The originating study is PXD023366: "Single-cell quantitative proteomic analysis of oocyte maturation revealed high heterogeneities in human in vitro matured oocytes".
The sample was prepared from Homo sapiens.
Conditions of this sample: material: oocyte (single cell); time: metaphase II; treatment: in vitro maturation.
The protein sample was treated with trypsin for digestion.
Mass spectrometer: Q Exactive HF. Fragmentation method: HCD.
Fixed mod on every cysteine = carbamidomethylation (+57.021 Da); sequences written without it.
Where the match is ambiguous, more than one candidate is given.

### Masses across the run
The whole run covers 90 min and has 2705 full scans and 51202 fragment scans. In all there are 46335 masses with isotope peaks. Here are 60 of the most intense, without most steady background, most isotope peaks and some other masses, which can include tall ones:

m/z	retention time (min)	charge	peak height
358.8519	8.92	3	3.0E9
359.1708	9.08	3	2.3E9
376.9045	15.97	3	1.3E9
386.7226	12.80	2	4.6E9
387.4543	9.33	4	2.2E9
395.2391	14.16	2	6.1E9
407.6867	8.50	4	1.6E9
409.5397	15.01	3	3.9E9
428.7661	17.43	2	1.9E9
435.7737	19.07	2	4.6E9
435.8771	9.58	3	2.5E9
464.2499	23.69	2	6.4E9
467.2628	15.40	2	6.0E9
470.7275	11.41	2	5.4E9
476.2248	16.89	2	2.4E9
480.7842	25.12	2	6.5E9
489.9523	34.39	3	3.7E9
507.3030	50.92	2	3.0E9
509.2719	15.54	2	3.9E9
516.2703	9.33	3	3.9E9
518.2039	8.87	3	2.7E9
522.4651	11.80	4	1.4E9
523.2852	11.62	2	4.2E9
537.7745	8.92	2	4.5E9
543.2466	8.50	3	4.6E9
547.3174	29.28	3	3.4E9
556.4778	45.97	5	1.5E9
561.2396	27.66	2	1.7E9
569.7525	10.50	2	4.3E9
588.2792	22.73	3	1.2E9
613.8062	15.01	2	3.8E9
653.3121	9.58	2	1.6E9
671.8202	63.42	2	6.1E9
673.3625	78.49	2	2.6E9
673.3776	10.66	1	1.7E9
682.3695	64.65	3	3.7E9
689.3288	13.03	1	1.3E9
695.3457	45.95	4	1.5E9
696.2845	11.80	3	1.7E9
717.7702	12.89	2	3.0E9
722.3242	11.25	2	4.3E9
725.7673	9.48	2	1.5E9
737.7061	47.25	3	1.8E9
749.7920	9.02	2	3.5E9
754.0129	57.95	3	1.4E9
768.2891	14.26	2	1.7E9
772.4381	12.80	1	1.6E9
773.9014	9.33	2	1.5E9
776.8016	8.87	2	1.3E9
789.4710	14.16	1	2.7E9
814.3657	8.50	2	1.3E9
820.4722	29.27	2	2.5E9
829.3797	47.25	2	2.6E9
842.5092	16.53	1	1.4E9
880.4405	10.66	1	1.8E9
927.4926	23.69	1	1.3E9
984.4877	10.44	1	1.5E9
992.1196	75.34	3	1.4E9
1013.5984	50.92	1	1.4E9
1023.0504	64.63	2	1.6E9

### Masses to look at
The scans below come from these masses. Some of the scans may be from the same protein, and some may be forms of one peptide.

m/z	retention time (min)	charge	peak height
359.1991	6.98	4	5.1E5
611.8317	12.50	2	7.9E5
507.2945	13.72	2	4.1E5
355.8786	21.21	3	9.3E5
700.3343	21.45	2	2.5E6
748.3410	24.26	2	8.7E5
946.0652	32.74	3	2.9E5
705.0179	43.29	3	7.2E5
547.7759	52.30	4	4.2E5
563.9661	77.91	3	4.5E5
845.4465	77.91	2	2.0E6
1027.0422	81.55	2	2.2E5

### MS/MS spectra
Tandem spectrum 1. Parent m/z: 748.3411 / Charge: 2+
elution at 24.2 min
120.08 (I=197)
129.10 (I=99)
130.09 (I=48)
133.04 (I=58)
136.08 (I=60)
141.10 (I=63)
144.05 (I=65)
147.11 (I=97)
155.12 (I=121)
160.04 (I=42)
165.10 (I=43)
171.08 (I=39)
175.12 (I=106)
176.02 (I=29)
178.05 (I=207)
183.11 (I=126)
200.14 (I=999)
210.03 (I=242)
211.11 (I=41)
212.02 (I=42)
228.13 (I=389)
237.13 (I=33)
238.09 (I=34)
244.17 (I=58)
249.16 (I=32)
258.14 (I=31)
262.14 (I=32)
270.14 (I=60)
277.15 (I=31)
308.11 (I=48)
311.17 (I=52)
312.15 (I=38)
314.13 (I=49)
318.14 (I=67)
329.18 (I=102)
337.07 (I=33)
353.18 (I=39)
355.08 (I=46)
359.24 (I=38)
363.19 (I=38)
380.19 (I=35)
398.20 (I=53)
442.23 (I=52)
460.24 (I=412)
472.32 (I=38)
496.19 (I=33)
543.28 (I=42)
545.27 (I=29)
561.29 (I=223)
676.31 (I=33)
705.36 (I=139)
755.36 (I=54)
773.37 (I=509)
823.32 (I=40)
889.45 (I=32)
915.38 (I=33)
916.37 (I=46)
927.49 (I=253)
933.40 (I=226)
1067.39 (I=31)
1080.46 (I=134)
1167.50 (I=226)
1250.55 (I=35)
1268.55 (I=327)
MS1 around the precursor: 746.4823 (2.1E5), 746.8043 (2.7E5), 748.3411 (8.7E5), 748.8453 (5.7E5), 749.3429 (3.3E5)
Labelled peaks: {"y1": 147.11, "y3": 363.19, "y4": 460.24, "y5": 561.29, "y6": 676.31, "y7": 773.37, "y8": 933.40, "y9": 1080.46, "y10": 1167.50, "y11": 1268.55, "b2": 228.13, "b3": 329.18, "y1-H2O": 129.10, "y1-NH3": 130.09, "y2-H2O": 258.14, "y4-H2O": 442.23, "y5-H2O": 543.28, "y7-H2O": 755.36, "y8-H2O": 915.38, "y8-NH3": 916.37, "y11-H2O": 1250.55, "b2-NH3": 211.11, "b3-H2O": 311.17, "b3-NH3": 312.15, "b4-H2O": 398.20, "b5-H2O": 545.27, "a2": 200.14, "internal FC": 308.11, "internal PDT": 314.13, "internal TSFC": 496.19, "imm F": 120.08, "imm C(cam)": 133.04}
Match: NITSFCPDTPSEK
Conf.: 0.99

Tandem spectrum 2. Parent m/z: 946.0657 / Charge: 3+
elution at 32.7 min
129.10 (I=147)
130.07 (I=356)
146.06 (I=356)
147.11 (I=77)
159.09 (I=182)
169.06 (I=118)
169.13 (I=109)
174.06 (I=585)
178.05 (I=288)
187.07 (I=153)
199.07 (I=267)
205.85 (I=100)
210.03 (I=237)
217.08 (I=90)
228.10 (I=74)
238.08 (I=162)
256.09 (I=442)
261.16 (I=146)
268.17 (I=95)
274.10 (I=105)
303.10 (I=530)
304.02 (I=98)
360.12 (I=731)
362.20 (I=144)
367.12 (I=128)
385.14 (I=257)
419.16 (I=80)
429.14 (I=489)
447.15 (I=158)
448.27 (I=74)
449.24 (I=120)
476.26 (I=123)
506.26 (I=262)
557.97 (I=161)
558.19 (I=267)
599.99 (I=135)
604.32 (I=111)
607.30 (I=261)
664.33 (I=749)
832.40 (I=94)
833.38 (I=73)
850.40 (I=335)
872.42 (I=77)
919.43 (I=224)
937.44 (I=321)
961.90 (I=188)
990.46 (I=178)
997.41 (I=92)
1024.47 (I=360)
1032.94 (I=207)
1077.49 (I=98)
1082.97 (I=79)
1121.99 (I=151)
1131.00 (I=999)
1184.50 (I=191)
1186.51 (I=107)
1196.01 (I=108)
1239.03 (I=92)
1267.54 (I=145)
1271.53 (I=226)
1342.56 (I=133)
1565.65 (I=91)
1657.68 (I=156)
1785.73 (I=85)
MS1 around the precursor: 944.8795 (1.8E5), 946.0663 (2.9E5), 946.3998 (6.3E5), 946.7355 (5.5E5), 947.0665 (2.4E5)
Labelled peaks: {"y1": 147.11, "y2": 261.16, "y3": 362.20, "y4": 449.24, "y5": 506.26, "y6": 607.30, "y7": 664.33, "y8": 850.40, "y9": 937.44, "y10": 1024.47, "y11": 1184.50, "y12": 1271.53, "y13": 1342.56, "y16": 1657.68, "y17": 1785.73, "y18^2+": 961.90, "y19^2+": 997.41, "y20^2+": 1032.94, "y22^2+": 1131.00, "y24^2+": 1239.03, "y25^2+": 1267.54, "b1": 174.06, "b2": 303.10, "b3": 360.12, "b4": 447.15, "b15": 1565.65, "y1-H2O": 129.10, "y8-H2O": 832.40, "y8-NH3": 833.38, "y9-H2O": 919.43, "y22-H2O^2+": 1121.99, "y23-H2O^2+": 1186.51, "b4-H2O": 429.14, "b5-H2O": 558.19, "a1": 146.06, "a4": 419.16, "internal EG-H2O": 169.06, "internal EG": 187.07, "internal SE-H2O": 199.07, "internal SE": 217.08, "internal EGS-H2O": 256.09, "internal PVA": 268.17, "internal EGS": 274.10, "internal PVAAH": 476.26, "internal PVAAHQ": 604.32, "imm W": 159.09}
Match: [+42.0106]-MEGSEPVAAHQGEEASCSSWGTGSTNK
Conf.: 0.99

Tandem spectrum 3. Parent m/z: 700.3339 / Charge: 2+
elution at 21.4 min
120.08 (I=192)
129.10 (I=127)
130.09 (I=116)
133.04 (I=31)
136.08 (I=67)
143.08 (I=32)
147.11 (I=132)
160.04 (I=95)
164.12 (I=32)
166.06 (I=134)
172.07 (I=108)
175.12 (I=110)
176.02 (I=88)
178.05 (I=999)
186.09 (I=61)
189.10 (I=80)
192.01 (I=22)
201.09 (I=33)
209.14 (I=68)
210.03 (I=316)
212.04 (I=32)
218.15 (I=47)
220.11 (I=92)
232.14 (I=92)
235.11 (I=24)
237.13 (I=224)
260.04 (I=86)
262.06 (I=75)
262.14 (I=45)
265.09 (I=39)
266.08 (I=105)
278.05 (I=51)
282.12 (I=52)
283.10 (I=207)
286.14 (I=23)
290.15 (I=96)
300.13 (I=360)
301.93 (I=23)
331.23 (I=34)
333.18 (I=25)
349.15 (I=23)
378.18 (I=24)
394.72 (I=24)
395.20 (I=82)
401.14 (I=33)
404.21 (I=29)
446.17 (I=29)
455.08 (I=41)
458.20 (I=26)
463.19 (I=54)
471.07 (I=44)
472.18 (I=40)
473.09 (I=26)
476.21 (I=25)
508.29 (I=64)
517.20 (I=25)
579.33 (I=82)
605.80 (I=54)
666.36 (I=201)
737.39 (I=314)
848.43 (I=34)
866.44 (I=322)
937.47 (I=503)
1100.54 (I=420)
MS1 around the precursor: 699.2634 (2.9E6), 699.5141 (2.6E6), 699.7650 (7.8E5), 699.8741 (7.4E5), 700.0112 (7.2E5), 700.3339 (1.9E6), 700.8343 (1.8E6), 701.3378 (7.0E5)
Labelled peaks: {"y1": 175.12, "y2": 232.14, "y3": 395.20, "y4": 508.29, "y5": 579.33, "y6": 666.36, "y7": 737.39, "y8": 866.44, "y9": 937.47, "y10": 1100.54, "b2": 172.07, "b3": 300.13, "b4": 463.19, "y3-NH3": 378.18, "y8-H2O": 848.43, "y11-H2O^2+": 605.80, "b3-H2O": 282.12, "b3-NH3": 283.10, "b4-NH3": 446.17, "b5-NH3": 517.20, "internal GQ": 186.09, "internal AE": 201.09, "internal YA": 235.11, "internal GQY": 349.15, "imm Y": 136.08}
Match: NGQYAEASALYGR
Conf.: 0.99

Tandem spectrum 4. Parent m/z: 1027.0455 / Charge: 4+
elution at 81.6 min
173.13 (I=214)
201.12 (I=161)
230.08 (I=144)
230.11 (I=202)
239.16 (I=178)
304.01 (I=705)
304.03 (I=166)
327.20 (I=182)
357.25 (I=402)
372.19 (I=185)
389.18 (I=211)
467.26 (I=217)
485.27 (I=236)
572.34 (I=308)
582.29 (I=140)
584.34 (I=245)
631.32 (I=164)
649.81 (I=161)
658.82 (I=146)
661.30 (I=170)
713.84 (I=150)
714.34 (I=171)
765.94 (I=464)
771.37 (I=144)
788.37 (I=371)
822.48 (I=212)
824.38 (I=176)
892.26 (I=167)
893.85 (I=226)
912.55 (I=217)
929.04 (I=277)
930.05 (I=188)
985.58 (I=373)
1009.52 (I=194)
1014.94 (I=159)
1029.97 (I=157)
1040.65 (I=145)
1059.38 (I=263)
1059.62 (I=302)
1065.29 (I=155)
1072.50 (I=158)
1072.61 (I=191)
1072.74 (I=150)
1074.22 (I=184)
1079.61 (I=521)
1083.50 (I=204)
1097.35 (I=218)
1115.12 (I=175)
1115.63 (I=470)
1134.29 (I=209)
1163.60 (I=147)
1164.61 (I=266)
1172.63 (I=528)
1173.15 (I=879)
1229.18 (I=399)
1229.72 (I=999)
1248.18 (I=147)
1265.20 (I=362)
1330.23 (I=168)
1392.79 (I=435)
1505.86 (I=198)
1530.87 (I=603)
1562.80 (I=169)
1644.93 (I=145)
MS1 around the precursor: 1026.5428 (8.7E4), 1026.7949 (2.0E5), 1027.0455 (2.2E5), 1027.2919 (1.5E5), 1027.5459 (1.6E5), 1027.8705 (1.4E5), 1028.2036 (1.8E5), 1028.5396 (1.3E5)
Labelled peaks: {"y5": 572.34, "y13": 1530.87, "y13^2+": 765.94, "y14^2+": 822.48, "y16^2+": 929.04, "y17^2+": 985.58, "y20^2+": 1115.12, "y21^2+": 1172.63, "y22^2+": 1229.18, "y24^2+": 1330.23, "b2": 201.12, "b4": 372.19, "b5": 485.27, "b6": 584.34, "b5-H2O": 467.26, "a2": 173.13, "internal NIV": 327.20, "y20^2+ iso1": 1115.63}
Match: TVGNIVTGTDEQTQMAIDAGMLNVLPQLLQHNKPSIQK via the M+2 peak
Conf.: 0.90

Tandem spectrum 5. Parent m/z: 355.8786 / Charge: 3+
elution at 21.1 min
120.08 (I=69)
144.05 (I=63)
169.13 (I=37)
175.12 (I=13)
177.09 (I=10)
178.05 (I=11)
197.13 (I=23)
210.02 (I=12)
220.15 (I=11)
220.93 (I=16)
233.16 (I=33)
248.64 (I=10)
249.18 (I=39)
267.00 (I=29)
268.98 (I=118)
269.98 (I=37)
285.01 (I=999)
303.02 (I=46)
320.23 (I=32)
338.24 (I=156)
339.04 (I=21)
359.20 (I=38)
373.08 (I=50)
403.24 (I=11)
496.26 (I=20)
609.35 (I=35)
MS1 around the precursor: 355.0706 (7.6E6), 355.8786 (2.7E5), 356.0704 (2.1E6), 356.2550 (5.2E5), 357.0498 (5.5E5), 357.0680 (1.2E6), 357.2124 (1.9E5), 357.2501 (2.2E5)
Labelled peaks: {"y1": 175.12, "y3": 359.20, "y4": 496.26, "y4^2+": 248.64, "y5": 609.35, "y7^2+": 403.24, "a2": 233.16, "imm F": 120.08}
Match: LFPVLHPSR
Conf.: 0.90

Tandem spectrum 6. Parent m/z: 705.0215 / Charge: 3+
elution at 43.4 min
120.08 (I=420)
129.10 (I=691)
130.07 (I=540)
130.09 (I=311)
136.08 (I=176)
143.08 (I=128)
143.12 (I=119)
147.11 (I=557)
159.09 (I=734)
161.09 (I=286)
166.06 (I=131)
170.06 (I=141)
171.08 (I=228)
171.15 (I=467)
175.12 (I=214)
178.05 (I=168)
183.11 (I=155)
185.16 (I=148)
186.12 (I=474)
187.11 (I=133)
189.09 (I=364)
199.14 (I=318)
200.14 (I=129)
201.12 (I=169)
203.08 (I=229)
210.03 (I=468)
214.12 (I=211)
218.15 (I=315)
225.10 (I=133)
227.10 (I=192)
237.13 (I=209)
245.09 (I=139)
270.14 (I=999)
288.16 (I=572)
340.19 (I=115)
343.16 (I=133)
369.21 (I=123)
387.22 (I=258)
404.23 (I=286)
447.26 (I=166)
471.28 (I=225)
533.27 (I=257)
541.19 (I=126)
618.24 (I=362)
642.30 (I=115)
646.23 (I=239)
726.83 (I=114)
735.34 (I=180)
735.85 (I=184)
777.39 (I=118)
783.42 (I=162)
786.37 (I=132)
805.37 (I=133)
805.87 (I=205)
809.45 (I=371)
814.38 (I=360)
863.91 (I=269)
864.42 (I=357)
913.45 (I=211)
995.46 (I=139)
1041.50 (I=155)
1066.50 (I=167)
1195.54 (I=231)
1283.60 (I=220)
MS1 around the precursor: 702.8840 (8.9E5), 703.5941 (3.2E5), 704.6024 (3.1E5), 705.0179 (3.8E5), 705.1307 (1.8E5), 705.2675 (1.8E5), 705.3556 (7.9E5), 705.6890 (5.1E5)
Labelled peaks: {"y1": 147.11, "y2": 218.15, "y3": 404.23, "y4": 533.27, "y6": 783.42, "y8": 1041.50, "y10": 1283.60, "y10^2+": 642.30, "y11^2+": 735.34, "y13^2+": 814.38, "y14^2+": 863.91, "y15^2+": 913.45, "b2": 189.09, "b3": 288.16, "b4": 387.22, "y1-H2O": 129.10, "y1-NH3": 130.09, "y2-H2O": 200.14, "y2-NH3": 201.12, "y11-NH3^2+": 726.83, "y13-H2O^2+": 805.37, "y13-NH3^2+": 805.87, "b2-H2O": 171.08, "b3-H2O": 270.14, "b4-H2O": 369.21, "a2": 161.09, "internal VV-CO": 171.15, "internal SV": 187.11, "internal VV": 199.14, "imm W": 159.09, "y11^2+ iso1": 735.85, "y14^2+ iso1": 864.42}
Match: TSVVVGTWNQEEHIEWAK
Conf.: 0.90

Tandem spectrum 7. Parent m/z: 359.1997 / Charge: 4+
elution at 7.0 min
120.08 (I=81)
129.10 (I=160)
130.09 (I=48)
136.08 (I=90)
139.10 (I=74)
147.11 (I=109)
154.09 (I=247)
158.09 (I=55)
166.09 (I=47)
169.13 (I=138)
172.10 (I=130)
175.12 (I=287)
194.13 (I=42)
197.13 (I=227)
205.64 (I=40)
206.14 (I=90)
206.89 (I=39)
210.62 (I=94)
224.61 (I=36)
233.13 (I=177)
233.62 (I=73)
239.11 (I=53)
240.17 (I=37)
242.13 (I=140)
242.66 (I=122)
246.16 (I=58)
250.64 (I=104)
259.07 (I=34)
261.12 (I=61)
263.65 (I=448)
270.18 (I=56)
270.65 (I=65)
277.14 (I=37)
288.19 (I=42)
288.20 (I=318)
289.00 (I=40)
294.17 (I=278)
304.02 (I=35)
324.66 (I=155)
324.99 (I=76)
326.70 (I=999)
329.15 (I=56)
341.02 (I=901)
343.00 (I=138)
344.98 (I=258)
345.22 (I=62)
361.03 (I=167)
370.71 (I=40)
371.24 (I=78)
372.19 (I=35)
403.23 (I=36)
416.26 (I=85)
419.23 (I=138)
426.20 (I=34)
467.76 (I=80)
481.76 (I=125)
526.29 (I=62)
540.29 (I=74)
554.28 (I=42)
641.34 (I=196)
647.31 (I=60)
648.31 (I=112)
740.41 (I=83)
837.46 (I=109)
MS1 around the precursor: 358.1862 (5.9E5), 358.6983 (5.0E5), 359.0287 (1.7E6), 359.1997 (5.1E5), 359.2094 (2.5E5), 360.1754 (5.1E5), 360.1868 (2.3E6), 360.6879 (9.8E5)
Labelled peaks: {"y1": 175.12, "y2": 288.20, "y3": 403.23, "y4": 540.29, "y4^2+": 270.65, "y5": 641.34, "y6": 740.41, "y6^2+": 370.71, "y7": 837.46, "y7^2+": 419.23, "y8^2+": 467.76, "b2^2+": 129.10, "b4^2+": 250.64, "y1-NH3": 158.09, "b2-NH3": 240.17, "b4-NH3^2+": 242.13, "internal KQD": 372.19, "internal PPVTHD": 647.31}
Match: KKQDPPVTHDLR
Conf.: 0.90

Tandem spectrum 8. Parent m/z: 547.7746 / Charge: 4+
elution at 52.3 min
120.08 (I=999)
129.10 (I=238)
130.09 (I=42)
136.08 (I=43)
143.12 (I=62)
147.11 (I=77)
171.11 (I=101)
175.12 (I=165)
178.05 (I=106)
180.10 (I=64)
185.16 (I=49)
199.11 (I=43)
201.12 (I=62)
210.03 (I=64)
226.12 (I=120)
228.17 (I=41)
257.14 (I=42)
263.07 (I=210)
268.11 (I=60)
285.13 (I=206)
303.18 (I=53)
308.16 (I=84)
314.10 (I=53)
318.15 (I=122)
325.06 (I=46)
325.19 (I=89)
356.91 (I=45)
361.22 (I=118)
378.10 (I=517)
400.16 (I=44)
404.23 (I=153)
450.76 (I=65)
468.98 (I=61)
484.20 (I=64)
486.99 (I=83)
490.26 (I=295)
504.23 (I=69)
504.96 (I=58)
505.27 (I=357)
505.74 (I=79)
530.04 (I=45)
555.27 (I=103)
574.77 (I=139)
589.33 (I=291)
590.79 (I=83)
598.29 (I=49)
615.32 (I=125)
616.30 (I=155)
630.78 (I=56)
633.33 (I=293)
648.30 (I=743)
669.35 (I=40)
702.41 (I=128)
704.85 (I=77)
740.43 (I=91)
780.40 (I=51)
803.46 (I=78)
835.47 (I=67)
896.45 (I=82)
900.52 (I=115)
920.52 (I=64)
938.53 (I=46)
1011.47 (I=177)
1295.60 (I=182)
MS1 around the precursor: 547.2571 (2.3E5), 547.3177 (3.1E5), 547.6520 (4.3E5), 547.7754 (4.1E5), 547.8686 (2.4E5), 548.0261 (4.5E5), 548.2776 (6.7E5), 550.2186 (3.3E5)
Labelled peaks: {"y1": 175.12, "y2": 303.18, "y3": 404.23, "y4": 505.27, "y5": 633.33, "y6": 780.40, "b2": 285.13, "b3": 400.16, "b5": 669.35, "b8^2+": 505.74, "b9^2+": 555.27, "b10^2+": 590.79, "b11": 1295.60, "b11^2+": 648.30, "b12^2+": 704.85, "y5-H2O": 615.32, "y5-NH3": 616.30, "y5-H2O^2+": 308.16, "a2": 257.14, "internal VA-CO": 143.12, "internal VA": 171.11, "imm F": 120.08}
Match: FHDLRPDEVADLFQTTQR
Conf.: 0.99

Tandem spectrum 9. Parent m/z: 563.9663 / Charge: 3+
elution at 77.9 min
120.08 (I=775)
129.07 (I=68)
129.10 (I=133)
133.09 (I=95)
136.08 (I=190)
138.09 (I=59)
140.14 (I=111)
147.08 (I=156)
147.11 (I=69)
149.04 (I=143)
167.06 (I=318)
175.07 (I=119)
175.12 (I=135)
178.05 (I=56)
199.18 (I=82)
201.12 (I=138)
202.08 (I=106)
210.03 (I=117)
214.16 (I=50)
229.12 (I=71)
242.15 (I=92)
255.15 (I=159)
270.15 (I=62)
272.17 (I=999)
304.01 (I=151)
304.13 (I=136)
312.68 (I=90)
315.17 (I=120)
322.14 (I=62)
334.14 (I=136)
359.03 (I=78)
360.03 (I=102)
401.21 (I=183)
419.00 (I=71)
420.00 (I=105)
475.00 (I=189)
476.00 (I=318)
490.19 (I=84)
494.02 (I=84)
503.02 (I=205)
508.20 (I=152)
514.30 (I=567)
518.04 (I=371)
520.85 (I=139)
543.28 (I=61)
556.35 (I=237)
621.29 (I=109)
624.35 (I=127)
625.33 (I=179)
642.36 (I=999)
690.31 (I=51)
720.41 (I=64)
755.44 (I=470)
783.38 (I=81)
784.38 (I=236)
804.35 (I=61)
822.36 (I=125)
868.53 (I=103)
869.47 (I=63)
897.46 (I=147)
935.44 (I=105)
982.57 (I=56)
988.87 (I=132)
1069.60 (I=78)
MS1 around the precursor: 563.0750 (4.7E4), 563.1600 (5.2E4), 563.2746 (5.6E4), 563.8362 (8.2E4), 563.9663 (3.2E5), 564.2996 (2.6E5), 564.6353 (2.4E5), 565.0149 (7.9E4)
Labelled peaks: {"y1": 175.12, "y2": 272.17, "y3": 401.21, "y4": 514.30, "y5": 642.36, "y6": 755.44, "y7": 868.53, "y8": 982.57, "y9": 1069.60, "b2": 175.07, "b3": 322.14, "b5": 508.20, "b6": 621.29, "b8": 822.36, "b9": 935.44, "y2-NH3": 255.15, "y5-H2O": 624.35, "y5-NH3": 625.33, "y5-H2O^2+": 312.68, "b3-H2O": 304.13, "b5-H2O": 490.19, "b7-H2O": 690.31, "b8-H2O": 804.35, "a2": 147.08, "internal IS": 201.12, "internal SN": 202.08, "internal LQ-CO": 214.16, "internal DI": 229.12, "internal LQ": 242.15, "internal ISN": 315.17, "internal FAD": 334.14, "imm F": 120.08}
Match: SSFADISNLLQIEPR
Conf.: 0.99

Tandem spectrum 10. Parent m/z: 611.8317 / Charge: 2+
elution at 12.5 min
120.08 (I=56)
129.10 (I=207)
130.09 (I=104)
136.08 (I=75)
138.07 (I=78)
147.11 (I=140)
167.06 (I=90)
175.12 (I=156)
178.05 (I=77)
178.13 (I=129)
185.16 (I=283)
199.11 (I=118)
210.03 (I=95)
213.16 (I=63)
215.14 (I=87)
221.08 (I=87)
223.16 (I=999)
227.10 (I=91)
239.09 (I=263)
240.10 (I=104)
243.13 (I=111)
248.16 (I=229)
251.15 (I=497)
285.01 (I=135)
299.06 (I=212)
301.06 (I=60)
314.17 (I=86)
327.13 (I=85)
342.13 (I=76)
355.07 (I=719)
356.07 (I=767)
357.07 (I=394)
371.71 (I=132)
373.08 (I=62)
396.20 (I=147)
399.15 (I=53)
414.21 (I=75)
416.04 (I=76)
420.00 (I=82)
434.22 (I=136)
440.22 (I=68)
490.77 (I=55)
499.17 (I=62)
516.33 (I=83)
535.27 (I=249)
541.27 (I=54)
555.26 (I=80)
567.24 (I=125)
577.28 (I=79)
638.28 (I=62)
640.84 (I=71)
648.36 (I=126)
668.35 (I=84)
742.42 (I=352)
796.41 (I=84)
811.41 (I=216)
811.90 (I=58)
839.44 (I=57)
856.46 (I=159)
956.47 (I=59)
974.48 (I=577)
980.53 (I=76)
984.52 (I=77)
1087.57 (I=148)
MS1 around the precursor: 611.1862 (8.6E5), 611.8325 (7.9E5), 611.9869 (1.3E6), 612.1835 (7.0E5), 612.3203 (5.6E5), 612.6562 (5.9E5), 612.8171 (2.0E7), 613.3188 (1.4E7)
Labelled peaks: {"y1": 175.12, "y4": 555.26, "y5": 668.35, "y6": 796.41, "y8": 980.53, "y8^2+": 490.77, "b2": 243.13, "b3": 314.17, "a2": 215.14}
Match: IEALQLHENR
Conf.: 0.90

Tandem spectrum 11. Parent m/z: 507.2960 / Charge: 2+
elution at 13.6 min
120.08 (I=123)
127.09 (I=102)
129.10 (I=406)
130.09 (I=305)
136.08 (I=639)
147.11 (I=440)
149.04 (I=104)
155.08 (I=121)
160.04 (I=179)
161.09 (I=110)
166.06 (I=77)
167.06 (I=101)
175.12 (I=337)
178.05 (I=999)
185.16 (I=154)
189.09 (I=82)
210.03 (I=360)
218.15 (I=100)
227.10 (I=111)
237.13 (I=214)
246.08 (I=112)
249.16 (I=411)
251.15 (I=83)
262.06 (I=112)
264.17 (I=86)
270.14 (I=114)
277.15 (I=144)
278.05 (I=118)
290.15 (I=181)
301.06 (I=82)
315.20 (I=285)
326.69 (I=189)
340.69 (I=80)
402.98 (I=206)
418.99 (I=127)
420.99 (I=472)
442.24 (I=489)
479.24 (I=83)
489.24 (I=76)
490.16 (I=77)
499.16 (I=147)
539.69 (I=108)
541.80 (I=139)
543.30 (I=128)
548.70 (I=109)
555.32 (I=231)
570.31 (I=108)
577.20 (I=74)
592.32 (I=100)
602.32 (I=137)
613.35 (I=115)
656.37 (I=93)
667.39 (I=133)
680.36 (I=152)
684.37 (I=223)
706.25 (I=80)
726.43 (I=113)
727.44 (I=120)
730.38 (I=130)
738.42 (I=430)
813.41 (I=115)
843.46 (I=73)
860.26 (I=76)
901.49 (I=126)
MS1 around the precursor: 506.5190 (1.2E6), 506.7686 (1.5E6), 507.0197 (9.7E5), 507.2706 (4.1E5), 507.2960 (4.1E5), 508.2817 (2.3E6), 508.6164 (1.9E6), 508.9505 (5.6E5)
Labelled peaks: {"y1": 147.11, "y5": 613.35, "y6": 726.43, "b2": 189.09, "y1-H2O": 129.10, "y1-NH3": 130.09, "b3-H2O": 270.14, "a2": 161.09}
Match: TSVLHVMVK
Conf.: 0.90
Another precursor seems to contribute: RLLCHLQLAQDR, charge 3, m/z 508.28; its peaks: y1 175.12, y2 290.15, y4 489.24, b4 543.30, y5 602.32, b5 680.36, y6 730.38, y7 843.46

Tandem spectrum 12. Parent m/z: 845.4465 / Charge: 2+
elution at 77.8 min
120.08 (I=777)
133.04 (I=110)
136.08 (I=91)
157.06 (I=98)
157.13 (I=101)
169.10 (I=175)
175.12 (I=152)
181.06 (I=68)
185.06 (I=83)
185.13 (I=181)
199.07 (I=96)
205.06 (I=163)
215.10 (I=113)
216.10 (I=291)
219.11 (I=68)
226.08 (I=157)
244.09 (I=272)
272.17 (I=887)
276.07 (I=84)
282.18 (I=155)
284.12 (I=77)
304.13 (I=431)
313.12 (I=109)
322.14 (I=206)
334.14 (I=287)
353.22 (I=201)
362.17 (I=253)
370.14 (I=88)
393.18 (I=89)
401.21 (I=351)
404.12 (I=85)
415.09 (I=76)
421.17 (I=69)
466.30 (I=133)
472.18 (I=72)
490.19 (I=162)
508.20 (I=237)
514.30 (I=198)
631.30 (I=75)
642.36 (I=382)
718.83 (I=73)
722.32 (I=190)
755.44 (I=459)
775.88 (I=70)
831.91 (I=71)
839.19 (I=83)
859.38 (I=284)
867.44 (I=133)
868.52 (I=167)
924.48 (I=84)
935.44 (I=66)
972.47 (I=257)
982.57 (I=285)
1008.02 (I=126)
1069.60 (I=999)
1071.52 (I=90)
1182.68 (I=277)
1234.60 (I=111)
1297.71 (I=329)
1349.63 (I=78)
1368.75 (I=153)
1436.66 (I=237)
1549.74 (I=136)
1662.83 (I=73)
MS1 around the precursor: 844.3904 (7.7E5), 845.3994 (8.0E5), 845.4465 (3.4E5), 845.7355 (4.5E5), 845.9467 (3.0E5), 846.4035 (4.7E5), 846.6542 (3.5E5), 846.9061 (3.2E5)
The same neutral mass as scan 9, in a different charge state and at about the same time. Shared peaks include scan 9's y2, y3, y4, y5, y6, y7, y8 and y9.
Labelled peaks: {"y1": 175.12, "y2": 272.17, "y3": 401.21, "y4": 514.30, "y5": 642.36, "y6": 755.44, "y7": 868.52, "y8": 982.57, "y9": 1069.60, "y10": 1182.68, "y11": 1297.71, "y12": 1368.75, "b3": 322.14, "b4": 393.18, "b5": 508.20, "b9": 935.44, "b2-H2O": 157.06, "b3-H2O": 304.13, "b5-H2O": 490.19, "internal FA": 219.11, "internal FAD": 334.14, "internal SFAD": 421.17, "imm F": 120.08}
Match: SSFADISNLLQIEPR
Conf.: 0.99

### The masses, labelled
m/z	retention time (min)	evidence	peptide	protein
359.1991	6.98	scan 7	KKQDPPVTHDLR	DNAJB1
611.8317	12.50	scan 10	IEALQLHENR	KPNA7
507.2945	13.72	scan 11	TSVLHVMVK	PDPR
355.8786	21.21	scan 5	LFPVLHPSR	FCSK
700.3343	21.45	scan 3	NGQYAEASALYGR	TOMM34
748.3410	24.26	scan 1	NITSFCPDTPSEK	KPNA7
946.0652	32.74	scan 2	[+42.0106]-MEGSEPVAAHQGEEASCSSWGTGSTNK	UBA6
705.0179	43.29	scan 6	TSVVVGTWNQEEHIEWAK	ERLEC1
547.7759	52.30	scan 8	FHDLRPDEVADLFQTTQR	FHIT
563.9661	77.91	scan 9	SSFADISNLLQIEPR	TOMM34
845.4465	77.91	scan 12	SSFADISNLLQIEPR	TOMM34
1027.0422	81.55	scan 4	TVGNIVTGTDEQTQMAIDAGMLNVLPQLLQHNKPSIQK via the M+2 peak	KPNA7

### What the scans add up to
- Scans 1, 4 and 10: 3 peptides of Importin subunit alpha-8 (KPNA7, A9QM74). These scans cover residues 49-61, 306-343 and 463-472 of its 516 residues.
- Scans 3, 9 and 12: 2 peptides of Mitochondrial import receptor subunit TOM34 (TOMM34, Q15785). These scans cover residues 22-34 and 279-293 of its 309 residues.